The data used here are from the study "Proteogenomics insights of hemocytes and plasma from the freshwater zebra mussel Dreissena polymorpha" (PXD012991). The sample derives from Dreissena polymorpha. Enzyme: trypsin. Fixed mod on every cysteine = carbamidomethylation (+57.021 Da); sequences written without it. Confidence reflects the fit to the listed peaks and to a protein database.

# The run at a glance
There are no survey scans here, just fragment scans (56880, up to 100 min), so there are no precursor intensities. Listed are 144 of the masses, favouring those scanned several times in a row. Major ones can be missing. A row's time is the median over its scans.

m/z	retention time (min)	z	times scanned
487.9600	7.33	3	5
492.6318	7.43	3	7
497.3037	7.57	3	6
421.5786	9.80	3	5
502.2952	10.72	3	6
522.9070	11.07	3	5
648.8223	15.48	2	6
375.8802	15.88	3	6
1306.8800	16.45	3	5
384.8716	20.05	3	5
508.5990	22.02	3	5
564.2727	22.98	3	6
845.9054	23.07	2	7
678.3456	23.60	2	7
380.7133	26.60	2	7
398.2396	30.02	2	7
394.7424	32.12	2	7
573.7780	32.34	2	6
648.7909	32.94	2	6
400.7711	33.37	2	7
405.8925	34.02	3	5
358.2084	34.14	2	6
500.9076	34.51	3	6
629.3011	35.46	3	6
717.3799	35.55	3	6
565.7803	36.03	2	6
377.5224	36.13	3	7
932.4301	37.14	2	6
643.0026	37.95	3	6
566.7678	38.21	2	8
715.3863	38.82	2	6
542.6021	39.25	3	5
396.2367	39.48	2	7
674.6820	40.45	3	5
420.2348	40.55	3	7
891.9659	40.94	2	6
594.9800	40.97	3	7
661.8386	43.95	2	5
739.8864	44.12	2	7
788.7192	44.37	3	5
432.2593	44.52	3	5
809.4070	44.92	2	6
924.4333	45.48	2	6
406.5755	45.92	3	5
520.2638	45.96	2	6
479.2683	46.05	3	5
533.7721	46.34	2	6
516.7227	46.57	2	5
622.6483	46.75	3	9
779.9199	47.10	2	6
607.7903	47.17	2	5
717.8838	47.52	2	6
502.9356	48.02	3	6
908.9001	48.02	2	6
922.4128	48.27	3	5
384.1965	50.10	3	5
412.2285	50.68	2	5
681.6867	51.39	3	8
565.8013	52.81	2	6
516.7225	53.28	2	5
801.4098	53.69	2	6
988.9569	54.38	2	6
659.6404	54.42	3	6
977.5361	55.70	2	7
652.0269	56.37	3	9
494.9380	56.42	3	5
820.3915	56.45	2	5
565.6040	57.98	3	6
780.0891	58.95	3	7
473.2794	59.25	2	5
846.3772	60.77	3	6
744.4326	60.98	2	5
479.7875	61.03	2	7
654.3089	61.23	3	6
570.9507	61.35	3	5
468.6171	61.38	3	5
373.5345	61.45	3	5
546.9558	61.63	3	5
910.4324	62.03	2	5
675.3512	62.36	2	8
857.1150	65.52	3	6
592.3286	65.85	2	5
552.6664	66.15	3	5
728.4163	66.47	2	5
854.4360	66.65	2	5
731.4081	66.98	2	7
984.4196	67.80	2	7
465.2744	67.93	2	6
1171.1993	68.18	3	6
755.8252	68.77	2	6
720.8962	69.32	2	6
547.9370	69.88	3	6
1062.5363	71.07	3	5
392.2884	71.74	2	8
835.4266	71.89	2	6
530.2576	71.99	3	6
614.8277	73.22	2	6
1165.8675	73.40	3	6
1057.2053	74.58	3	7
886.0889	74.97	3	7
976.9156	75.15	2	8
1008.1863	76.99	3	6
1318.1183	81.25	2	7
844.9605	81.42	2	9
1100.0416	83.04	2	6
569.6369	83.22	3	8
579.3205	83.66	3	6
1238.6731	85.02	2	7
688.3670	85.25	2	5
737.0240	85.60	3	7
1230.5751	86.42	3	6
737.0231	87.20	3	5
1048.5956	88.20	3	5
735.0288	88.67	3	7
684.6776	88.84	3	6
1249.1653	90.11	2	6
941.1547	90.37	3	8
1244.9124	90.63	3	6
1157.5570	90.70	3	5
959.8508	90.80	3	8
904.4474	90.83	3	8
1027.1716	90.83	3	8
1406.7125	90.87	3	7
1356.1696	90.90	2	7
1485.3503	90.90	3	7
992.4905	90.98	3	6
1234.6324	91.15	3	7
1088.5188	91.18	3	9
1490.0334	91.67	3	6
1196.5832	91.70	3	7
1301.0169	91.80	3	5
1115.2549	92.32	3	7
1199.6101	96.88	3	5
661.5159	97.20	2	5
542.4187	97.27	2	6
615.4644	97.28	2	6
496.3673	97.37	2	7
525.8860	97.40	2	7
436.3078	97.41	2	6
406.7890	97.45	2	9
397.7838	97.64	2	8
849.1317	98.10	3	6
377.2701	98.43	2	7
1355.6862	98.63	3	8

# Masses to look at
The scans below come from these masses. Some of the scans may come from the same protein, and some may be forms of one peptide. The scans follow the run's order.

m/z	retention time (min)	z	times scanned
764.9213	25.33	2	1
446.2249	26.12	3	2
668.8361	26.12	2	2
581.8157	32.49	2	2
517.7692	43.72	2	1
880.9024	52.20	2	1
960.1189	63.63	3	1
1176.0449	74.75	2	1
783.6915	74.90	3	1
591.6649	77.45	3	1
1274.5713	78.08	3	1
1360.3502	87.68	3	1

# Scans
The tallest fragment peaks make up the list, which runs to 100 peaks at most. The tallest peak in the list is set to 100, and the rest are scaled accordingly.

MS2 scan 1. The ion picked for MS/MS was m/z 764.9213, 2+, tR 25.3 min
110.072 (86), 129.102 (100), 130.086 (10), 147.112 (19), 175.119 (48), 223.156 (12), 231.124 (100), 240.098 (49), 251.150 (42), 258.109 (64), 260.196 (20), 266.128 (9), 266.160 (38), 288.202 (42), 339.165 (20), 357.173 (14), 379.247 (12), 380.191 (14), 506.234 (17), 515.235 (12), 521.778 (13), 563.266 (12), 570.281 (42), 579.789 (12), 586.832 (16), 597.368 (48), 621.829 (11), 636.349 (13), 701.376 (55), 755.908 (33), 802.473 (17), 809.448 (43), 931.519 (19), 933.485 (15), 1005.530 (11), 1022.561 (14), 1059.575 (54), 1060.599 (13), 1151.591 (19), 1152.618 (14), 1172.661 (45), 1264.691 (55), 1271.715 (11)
Possible sequences:
- EQVLQEKEKELR - 0.99
From: Septin (DPMN_013762, A0A9D4N610)
Marked peaks:
175.119 y1
240.098 b2-H2O
258.109 b2
288.202 y2
339.165 b3-H2O
357.173 b3
521.778 y8-NH3++
586.832 y9++
755.908 p-H2O++
802.473 y6
931.519 y7
1059.575 y8
1172.661 y9
1271.715 y10
Likely co-fragmented peptide: KHLEVNPDHSIIK (2+, m/z 765.43): y1 147.112, y2 260.196, b2 266.160, y5 597.368, y7 809.448, y9 1022.561, y11 1264.691

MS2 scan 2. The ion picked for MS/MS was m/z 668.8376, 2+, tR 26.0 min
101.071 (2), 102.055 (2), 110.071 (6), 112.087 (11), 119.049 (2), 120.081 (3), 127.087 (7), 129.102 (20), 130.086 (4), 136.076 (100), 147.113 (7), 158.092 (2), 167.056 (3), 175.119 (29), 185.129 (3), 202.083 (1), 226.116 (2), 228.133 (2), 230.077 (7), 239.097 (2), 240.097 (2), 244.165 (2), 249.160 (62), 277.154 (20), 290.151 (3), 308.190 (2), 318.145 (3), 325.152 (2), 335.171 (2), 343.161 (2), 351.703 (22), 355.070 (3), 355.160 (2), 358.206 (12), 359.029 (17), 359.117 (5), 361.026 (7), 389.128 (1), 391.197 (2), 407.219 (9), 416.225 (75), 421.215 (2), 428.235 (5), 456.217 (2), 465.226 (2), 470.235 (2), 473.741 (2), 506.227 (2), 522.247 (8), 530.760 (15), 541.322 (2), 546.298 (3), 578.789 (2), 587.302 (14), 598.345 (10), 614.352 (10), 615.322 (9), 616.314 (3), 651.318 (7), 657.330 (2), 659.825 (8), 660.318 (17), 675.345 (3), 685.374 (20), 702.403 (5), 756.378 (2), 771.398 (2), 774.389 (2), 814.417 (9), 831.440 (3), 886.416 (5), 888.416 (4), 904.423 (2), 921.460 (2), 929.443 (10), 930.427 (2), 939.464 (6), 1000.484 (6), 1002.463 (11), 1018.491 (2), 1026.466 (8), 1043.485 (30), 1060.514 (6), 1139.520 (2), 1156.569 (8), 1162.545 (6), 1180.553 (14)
Possible sequences:
- YLNDESGLNRR - 0.90
From: Septin (DPMN_013762, A0A9D4N610)
Marked peaks:
102.055 immonium E
112.087 immonium R-NH3
136.076 immonium Y
158.092 y1-NH3
175.119 y1
202.083 internal ND-CO
228.133 internal LN
230.077 internal ND
249.160 a2
277.154 b2
308.190 y5++
343.161 internal LND
351.703 y6++
359.117 internal NDE
389.128 internal DESG
391.197 b3
407.219 y7-H2O++
416.225 y7++
428.235 y3-NH3
465.226 y8-NH3++
473.741 y8++
506.227 b4
522.247 y9-NH3++
530.760 y9++
541.322 y4-NH3
578.789 y10-NH3++
587.302 y10++
598.345 y5-NH3
659.825 p-H2O++
660.318 p-NH3++
685.374 y6-NH3
702.403 y6
814.417 y7-NH3
831.440 y7
929.443 y8-NH3
1043.485 y9-NH3
1060.514 y9
1156.569 y10-NH3
1162.545 b10

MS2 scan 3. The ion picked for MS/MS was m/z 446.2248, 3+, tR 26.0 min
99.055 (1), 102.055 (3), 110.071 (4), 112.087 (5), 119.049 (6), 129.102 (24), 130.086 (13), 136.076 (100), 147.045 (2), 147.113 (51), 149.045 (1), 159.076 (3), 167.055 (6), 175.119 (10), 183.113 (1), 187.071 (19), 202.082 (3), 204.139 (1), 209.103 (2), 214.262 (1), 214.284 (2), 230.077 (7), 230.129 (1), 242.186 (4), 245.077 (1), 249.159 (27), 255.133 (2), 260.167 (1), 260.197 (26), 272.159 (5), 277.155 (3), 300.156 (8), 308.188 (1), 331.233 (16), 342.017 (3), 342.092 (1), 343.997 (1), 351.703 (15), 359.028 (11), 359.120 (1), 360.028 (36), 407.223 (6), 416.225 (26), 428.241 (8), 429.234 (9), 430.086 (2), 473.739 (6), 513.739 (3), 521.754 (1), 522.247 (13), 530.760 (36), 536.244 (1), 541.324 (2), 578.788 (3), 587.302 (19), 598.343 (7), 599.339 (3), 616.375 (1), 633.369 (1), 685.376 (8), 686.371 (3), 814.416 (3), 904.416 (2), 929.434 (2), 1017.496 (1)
Same neutral mass as scan 2, in a different charge state and at about the same time. The peaks in common include scan 2's b2, y1, y5++, y6++, y7++, y8++, y9++ and y10++.
Possible sequences:
- YLNDESGLNRR - 0.99
From: Septin (DPMN_013762, A0A9D4N610)
Marked peaks:
102.055 immonium E
112.087 immonium R-NH3
136.076 immonium Y
175.119 y1
202.082 internal ND-CO
230.077 internal ND
245.077 internal DE
249.159 a2
277.155 b2
308.188 y5++
351.703 y6++
359.120 internal NDE
407.223 y7-H2O++
416.225 y7++
473.739 y8++
521.754 y9-H2O++
522.247 y9-NH3++
530.760 y9++
541.324 y4-NH3
578.788 y10-NH3++
587.302 y10++
598.343 y5-NH3
685.376 y6-NH3
814.416 y7-NH3
929.434 y8-NH3

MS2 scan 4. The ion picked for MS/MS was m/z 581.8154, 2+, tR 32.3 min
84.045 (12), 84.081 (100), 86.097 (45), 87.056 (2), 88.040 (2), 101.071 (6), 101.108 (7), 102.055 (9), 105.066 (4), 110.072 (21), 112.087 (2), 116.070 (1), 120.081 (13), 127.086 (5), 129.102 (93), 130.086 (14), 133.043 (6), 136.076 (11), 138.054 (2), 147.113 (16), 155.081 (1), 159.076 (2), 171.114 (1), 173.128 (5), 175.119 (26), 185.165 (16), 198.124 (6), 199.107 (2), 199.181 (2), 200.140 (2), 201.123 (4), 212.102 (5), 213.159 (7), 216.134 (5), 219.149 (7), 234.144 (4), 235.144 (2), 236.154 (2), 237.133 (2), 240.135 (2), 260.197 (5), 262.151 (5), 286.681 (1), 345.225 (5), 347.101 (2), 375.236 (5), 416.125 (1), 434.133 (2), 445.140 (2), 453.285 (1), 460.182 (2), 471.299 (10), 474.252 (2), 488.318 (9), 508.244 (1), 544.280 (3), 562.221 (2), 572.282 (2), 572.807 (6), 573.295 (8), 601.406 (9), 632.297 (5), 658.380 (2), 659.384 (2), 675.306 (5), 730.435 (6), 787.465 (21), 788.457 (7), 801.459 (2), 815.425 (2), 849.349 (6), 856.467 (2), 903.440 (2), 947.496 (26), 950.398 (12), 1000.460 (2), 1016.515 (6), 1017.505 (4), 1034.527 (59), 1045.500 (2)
Possible sequences:
- KSCGEILLSR - 0.99
From: Septin (DPMN_013762, A0A9D4N610)
Marked peaks:
84.045 immonium E-H2O
84.081 immonium K-NH3
86.097 immonium L/I
101.108 a1
102.055 immonium E
112.087 immonium R-NH3
133.043 immonium C(cam)
175.119 y1
198.124 b2-H2O
199.107 b2-NH3
216.134 b2
262.151 y2
347.101 internal CGE
375.236 y3
434.133 internal SCGE
460.182 internal CGEI
474.252 y8++
488.318 y4
572.807 p-H2O++
601.406 y5
675.306 b6
787.465 y7
947.496 y8
1016.515 y9-H2O
1017.505 y9-NH3
1034.527 y9

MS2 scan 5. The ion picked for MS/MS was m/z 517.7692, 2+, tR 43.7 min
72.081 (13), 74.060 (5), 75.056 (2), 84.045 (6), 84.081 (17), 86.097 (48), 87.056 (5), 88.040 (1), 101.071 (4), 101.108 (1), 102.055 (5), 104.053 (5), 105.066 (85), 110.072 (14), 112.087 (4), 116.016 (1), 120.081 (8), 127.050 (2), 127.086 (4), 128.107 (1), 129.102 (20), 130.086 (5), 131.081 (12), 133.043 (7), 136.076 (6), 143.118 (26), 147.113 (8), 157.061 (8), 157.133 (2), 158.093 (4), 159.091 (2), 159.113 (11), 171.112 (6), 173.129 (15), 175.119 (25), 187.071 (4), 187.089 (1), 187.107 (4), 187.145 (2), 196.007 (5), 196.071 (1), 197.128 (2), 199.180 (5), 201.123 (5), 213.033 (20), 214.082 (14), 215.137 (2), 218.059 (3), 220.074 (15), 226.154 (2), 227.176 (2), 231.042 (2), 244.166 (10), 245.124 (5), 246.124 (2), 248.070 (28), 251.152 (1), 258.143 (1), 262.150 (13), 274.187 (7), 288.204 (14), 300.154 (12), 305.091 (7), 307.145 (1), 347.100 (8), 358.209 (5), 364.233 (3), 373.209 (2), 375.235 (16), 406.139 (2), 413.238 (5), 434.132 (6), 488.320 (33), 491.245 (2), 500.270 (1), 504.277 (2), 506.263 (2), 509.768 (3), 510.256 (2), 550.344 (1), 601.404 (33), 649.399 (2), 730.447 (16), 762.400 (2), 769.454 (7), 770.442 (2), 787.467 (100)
Against scan 4, this peptide measures about 128.09 Da lighter. Shared peaks include that scan's y1, y2, y3, y4, y5 and y7.
Possible sequences:
- SCGEILLSR - 0.99
From: Septin (DPMN_013762, A0A9D4N610)
Marked peaks:
84.045 immonium E-H2O
86.097 immonium L/I
102.055 immonium E
112.087 immonium R-NH3
133.043 immonium C(cam)
158.093 y1-NH3
173.129 internal LS-CO
175.119 y1
187.071 internal GE
199.180 internal IL-CO
201.123 internal LS
218.059 internal CG
220.074 a2
227.176 internal IL
245.124 y2-NH3
248.070 b2
262.150 y2
300.154 internal GEI
305.091 b3
347.100 internal CGE
358.209 y3-NH3
375.235 y3
406.139 a4
413.238 internal GEIL
434.132 b4
488.320 y4
601.404 y5
730.447 y6
769.454 y7-H2O
770.442 y7-NH3
787.467 y7

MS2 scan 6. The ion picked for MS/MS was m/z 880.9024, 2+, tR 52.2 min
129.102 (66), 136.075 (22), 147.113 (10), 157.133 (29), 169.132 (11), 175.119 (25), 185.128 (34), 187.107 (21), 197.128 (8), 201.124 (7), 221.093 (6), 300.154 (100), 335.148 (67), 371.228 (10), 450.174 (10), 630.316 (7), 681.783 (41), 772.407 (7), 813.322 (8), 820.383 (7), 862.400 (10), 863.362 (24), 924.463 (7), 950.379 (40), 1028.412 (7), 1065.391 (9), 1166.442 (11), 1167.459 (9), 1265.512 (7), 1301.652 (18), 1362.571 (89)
Possible sequences:
- ALDVPVTDHTFDDCR - 0.99
From: EF-hand domain-containing protein (DPMN_179722, A0A9D4IML2)
Marked peaks:
157.133 a2
169.132 internal VP-CO
175.119 y1
185.128 b2
197.128 internal VP
201.124 internal VT
300.154 b3
335.148 y2
450.174 y3
681.783 y11++
813.322 y6
950.379 y7
1065.391 y8
1166.442 y9
1265.512 y10
1362.571 y11

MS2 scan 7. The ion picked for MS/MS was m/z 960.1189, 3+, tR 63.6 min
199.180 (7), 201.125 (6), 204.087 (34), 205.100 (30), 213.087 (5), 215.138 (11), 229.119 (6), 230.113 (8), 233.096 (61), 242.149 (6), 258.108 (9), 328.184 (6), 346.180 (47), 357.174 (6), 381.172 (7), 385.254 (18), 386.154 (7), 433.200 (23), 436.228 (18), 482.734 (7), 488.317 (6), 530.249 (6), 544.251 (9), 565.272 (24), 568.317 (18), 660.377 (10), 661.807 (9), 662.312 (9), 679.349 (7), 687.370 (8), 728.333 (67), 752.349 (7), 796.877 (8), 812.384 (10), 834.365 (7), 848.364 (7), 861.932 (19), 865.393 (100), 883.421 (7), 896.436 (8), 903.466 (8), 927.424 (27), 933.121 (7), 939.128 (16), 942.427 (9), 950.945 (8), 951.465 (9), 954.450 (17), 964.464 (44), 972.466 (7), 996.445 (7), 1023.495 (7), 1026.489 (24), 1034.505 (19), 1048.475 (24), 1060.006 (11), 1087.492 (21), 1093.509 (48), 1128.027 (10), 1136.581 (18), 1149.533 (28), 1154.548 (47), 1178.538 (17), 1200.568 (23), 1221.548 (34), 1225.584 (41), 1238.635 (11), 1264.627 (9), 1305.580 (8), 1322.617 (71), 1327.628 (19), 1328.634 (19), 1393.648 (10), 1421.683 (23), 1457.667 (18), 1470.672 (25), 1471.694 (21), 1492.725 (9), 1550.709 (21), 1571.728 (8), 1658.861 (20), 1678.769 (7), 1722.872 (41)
Possible sequences:
- TMLITHM[+15.9949]QDLQEVTQEVHYENFR - 0.99
From: Septin (DPMN_013762, A0A9D4N610)
Marked peaks:
201.125 internal VT
205.100 a2
215.138 internal IT
229.119 internal DL
230.113 internal TQ
233.096 b2
242.149 internal LQ
258.108 internal QE
346.180 b3
357.174 internal QDL
433.200 y6++
436.228 y3
482.734 y7++
544.251 b9++
565.272 y4
661.807 y10++
662.312 y10++ 13C
679.349 b6-H2O
728.333 y5
848.364 y6-NH3
865.393 y6
896.436 y14++
954.450 p-NH3+++
964.464 y7
972.466 b8
1023.495 b9-CH4SO
1087.492 b9
1093.509 y8
1136.581 b10-CH4SO
1200.568 b10
1221.548 y9
1264.627 b11-CH4SO
1305.580 y10-NH3
1322.617 y10
1328.634 b11
1421.683 y11
1457.667 b12
1550.709 y12
1678.769 y13

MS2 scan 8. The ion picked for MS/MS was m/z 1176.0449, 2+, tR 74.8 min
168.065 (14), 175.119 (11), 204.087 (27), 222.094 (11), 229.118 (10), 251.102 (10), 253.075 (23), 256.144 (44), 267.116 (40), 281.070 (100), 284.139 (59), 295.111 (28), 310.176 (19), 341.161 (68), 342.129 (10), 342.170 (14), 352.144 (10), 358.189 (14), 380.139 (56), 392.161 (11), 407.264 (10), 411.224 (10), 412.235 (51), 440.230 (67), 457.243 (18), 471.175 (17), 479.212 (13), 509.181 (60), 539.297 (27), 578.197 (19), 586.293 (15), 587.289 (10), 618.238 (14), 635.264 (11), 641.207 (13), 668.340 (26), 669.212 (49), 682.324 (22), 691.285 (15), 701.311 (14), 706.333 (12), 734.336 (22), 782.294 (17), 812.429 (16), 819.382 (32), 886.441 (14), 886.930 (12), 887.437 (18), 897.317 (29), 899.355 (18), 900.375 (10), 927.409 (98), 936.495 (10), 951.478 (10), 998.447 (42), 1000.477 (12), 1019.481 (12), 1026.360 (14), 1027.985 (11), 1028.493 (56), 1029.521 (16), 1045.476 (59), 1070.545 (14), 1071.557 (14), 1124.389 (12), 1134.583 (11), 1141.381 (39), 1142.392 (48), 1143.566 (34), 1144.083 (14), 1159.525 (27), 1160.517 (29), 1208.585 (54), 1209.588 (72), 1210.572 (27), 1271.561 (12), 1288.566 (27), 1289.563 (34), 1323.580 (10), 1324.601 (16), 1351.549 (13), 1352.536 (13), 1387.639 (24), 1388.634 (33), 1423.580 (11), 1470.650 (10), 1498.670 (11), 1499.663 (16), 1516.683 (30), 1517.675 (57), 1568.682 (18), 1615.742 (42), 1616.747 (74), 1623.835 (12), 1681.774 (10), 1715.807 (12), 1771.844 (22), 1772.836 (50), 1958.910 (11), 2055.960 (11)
Possible sequences:
- MYPWGVVEVENPEHCDFIK selected as M+2 - 0.99
From: Septin (DPMN_013762, A0A9D4N610)
Marked peaks:
267.116 a2
295.111 b2
392.161 b3
407.264 y3
635.264 b5
682.324 y5
734.336 b6
819.382 y6
1019.481 y17-NH3++
1027.985 y17++
1028.493 y17++ 13C
1045.476 y8
1159.525 y9
1288.566 y10
1289.563 y10 13C
1387.639 y11
1388.634 y11 13C
1498.670 y12-H2O
1499.663 y12-NH3
1516.683 y12
1517.675 y12 13C
1615.742 y13
1616.747 y13 13C
1771.844 y15
1772.836 y15 13C

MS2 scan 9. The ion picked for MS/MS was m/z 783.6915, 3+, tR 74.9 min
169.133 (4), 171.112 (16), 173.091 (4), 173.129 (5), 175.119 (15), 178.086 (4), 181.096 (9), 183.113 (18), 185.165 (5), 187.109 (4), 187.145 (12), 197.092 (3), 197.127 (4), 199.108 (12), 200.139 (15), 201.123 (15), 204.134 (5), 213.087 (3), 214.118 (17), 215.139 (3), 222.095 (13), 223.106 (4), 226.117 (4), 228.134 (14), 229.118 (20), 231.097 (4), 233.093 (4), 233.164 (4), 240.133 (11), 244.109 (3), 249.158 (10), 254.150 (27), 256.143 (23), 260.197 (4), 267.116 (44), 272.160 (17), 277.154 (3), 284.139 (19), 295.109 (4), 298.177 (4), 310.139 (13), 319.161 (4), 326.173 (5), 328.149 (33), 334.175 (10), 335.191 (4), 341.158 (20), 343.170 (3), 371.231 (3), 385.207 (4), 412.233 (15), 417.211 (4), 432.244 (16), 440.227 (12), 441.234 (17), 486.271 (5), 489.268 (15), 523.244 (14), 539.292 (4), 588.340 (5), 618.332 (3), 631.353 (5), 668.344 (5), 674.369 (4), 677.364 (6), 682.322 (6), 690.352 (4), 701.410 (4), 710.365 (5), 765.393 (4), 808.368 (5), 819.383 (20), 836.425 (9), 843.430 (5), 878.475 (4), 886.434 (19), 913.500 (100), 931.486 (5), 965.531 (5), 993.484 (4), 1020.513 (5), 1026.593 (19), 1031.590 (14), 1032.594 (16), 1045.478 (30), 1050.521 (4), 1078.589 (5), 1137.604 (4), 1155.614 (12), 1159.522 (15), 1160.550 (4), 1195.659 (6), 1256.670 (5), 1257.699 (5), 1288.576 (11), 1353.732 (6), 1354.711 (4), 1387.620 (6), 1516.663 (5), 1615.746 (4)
Possible sequences:
- MYPWGVVEVENPEHCDFIK - 0.99
From: Septin (DPMN_013762, A0A9D4N610)
Marked peaks:
204.134 y3++
260.197 y2
267.116 a2
295.109 b2
523.244 y8++
682.322 y5
808.368 y13++
819.383 y6
886.434 y15++
1045.478 y8
1159.522 y9
1288.576 y10
1387.620 y11
1516.663 y12
1615.746 y13

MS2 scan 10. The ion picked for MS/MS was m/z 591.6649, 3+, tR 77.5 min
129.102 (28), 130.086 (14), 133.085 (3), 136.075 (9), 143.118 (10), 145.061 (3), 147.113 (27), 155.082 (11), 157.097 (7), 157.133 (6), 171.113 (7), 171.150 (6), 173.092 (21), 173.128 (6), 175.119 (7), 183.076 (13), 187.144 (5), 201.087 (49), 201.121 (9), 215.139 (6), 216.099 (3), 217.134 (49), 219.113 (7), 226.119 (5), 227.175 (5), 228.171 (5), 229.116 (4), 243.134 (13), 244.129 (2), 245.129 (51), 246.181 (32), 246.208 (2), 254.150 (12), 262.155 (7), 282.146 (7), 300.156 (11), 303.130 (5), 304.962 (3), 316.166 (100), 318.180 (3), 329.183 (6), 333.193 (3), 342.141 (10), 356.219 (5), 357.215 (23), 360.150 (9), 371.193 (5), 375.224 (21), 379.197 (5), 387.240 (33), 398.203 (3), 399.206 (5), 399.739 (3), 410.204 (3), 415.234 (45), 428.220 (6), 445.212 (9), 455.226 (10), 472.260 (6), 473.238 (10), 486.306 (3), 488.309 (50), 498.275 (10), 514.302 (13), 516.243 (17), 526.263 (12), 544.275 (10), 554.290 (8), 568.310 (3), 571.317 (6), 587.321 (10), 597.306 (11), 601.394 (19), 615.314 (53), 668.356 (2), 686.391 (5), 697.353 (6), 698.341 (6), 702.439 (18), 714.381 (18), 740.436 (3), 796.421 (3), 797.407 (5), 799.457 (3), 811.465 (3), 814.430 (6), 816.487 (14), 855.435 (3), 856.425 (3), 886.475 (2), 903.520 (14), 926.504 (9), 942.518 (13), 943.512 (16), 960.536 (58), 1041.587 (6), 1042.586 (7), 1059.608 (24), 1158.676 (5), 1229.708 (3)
Possible sequences:
- EAVPFAVVGSNTIIEVK - 0.99
From: Septin (DPMN_013762, A0A9D4N610)
Marked peaks:
129.102 y1-H2O
130.086 y1-NH3
143.118 internal AV-CO
145.061 internal GS
147.113 y1
157.097 internal VG
171.113 internal AV
173.092 a2
183.076 b2-H2O
187.144 internal TI-CO
201.087 b2
215.139 internal TI
216.099 internal NT
217.134 internal PF-CO
219.113 internal FA
226.119 internal VGS-H2O
227.175 internal II
228.171 y2-H2O
229.116 internal EV
243.134 internal IE
244.129 internal VGS
245.129 internal PF
246.181 y2
282.146 b3-H2O
300.156 b3
303.130 internal SNT
316.166 internal PFA
318.180 internal FAV
329.183 internal NTI
356.219 internal IIE
357.215 y3-H2O
360.150 internal GSNT
375.224 y3
379.197 b4-H2O
399.739 y7-H2O++
415.234 internal AVPF
472.260 y9-NH3++
488.309 y4
514.302 internal PFAVV
526.263 b5-H2O
544.275 b5
587.321 a6
597.306 b6-H2O
601.394 y5
615.314 b6
686.391 a7
702.439 y6
714.381 b7
799.457 y7-NH3
816.487 y7
903.520 y8
942.518 y9-H2O
943.512 y9-NH3
960.536 y9
1041.587 y10-H2O
1042.586 y10-NH3
1059.608 y10
1158.676 y11
1229.708 y12

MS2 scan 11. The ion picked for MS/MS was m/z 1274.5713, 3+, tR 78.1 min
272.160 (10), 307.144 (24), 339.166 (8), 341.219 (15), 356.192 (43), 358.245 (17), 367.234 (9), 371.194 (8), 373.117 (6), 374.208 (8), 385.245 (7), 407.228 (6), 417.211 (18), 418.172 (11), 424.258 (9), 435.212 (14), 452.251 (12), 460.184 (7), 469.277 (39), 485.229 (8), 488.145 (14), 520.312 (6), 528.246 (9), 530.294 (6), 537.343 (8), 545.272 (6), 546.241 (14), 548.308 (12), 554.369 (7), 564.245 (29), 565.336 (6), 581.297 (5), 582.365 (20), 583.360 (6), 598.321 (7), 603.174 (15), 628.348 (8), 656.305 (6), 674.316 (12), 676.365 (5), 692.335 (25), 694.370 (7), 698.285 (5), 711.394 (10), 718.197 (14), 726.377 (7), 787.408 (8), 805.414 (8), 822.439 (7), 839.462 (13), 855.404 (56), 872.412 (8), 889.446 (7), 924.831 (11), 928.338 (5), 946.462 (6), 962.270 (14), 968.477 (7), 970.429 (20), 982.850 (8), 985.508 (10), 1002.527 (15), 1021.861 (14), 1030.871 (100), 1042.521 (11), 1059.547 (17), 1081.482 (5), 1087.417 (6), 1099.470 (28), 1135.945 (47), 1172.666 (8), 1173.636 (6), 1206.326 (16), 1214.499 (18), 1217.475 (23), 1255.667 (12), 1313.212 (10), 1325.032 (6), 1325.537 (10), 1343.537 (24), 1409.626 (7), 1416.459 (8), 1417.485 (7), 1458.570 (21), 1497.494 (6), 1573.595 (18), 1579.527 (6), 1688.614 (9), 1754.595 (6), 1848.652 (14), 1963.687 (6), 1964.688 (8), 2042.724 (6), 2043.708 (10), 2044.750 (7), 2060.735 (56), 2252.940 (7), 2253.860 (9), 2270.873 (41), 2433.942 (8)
Possible sequences:
- ILNQIEQYGITLYPLPDCDDDEDEDYKEQCK selected as M+2 - 0.99
From: Septin (DPMN_013762, A0A9D4N610)
Marked peaks:
272.160 internal GIT
307.144 y2
341.219 b3
356.192 internal LNQ
371.194 internal QIE
373.117 internal PDC
374.208 internal LYP
385.245 internal GITL
418.172 y3-NH3
452.251 b4-NH3
469.277 b4
488.145 internal PDCD
554.369 a5
564.245 y4
565.336 b5-NH3
582.365 b5
603.174 internal PDCDD
692.335 y5
694.370 b6-NH3
698.285 internal PLPDCD
718.197 internal PDCDDD
822.439 b7-NH3
839.462 b7
855.404 y6
924.831 y14++
970.429 y7
985.508 b8-NH3
1002.527 b8
1021.861 y16-H2O++
1030.871 y16++
1042.521 b9-NH3
1059.547 b9
1087.417 y17++
1099.470 y8
1135.945 y18++
1214.499 y9
1217.475 y19++
1255.667 b11-H2O
1325.537 y10-H2O
1343.537 y10
1458.570 y11
1573.595 y12
1688.614 y13
1848.652 y14
1963.687 y15
1964.688 y15 13C
2042.724 y16-H2O
2043.708 y16-NH3
2060.735 y16
2253.860 y18-NH3
2270.873 y18
2433.942 y19

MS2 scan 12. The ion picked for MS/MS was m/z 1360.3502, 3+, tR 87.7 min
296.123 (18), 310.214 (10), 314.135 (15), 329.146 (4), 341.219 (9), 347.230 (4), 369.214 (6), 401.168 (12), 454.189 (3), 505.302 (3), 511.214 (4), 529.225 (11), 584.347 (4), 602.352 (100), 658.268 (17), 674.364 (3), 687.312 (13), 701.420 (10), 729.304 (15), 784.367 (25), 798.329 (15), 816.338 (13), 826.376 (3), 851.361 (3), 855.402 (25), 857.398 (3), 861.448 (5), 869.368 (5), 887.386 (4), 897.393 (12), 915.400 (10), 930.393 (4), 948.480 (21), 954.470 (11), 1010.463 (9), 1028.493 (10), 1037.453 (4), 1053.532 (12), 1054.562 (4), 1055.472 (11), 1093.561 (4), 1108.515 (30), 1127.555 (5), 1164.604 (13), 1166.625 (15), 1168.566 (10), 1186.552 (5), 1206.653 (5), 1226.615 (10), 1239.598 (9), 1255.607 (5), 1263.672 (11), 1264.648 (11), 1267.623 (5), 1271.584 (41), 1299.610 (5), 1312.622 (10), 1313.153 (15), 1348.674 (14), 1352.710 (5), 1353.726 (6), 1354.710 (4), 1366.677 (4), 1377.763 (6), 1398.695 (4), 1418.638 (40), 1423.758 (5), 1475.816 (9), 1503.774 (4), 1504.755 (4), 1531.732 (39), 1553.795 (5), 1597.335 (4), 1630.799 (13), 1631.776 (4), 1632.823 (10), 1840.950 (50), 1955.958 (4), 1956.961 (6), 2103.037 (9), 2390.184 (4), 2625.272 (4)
Possible sequences:
- GTPSESQEASVLVVAPHSSIFDPLVLFYCSCVPSAISK - 0.99
From: EF-hand domain-containing protein (DPMN_179722, A0A9D4IML2)
Marked peaks:
296.123 internal PSE-H2O
310.214 internal PLV
314.135 internal PSE
329.146 internal QEA
347.230 y3
369.214 internal PSAI
401.168 internal PSES
454.189 b5-H2O
505.302 y5
529.225 internal PSESQ
584.347 y6-H2O
602.352 y6
658.268 internal PSESQE
701.420 y7
798.329 b8-H2O
816.338 b8
861.448 y8
869.368 b9-H2O
887.386 b9
948.480 y9
1053.532 b21-H2O++
1055.472 b11-H2O
1108.515 y10
1168.566 b23++
1186.552 b12
1255.607 y22-NH3++
1267.623 b13-H2O
1271.584 y11
1366.677 b14-H2O
1418.638 y12
1503.774 y27++
1531.732 y13
1630.799 y14
1840.950 y16
1955.958 y17
1956.961 y17 13C
2103.037 y18
2390.184 y21

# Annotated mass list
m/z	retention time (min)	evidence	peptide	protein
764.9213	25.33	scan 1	EQVLQEKEKELR	Septin (A0A9D4N610)
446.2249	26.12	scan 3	YLNDESGLNRR	Septin (A0A9D4N610)
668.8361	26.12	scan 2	YLNDESGLNRR	Septin (A0A9D4N610)
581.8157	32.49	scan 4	KSCGEILLSR	Septin (A0A9D4N610)
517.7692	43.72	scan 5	SCGEILLSR	Septin (A0A9D4N610)
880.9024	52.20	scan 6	ALDVPVTDHTFDDCR	EF-hand domain-containing protein (A0A9D4IML2)
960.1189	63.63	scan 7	TMLITHM[+15.9949]QDLQEVTQEVHYENFR	Septin (A0A9D4N610)
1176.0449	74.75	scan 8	MYPWGVVEVENPEHCDFIK selected as M+2	Septin (A0A9D4N610)
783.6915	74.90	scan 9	MYPWGVVEVENPEHCDFIK	Septin (A0A9D4N610)
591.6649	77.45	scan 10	EAVPFAVVGSNTIIEVK	Septin (A0A9D4N610)
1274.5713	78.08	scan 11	ILNQIEQYGITLYPLPDCDDDEDEDYKEQCK selected as M+2	Septin (A0A9D4N610)
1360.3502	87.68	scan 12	GTPSESQEASVLVVAPHSSIFDPLVLFYCSCVPSAISK	EF-hand domain-containing protein (A0A9D4IML2)

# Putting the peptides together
- Scans 1, 2, 3, 4, 5, 7, 8, 9, 10 and 11: 8 peptides of Septin (DPMN_013762, A0A9D4N610). These scans cover residues 51-60, 184-194, 254-284, 288-304, 312-330, 333-355 and 391-402 of its 432 residues.
- Scans 6 and 12: 2 peptides of EF-hand domain-containing protein (DPMN_179722, A0A9D4IML2). These scans cover residues 107-144 and 291-305 of its 519 residues.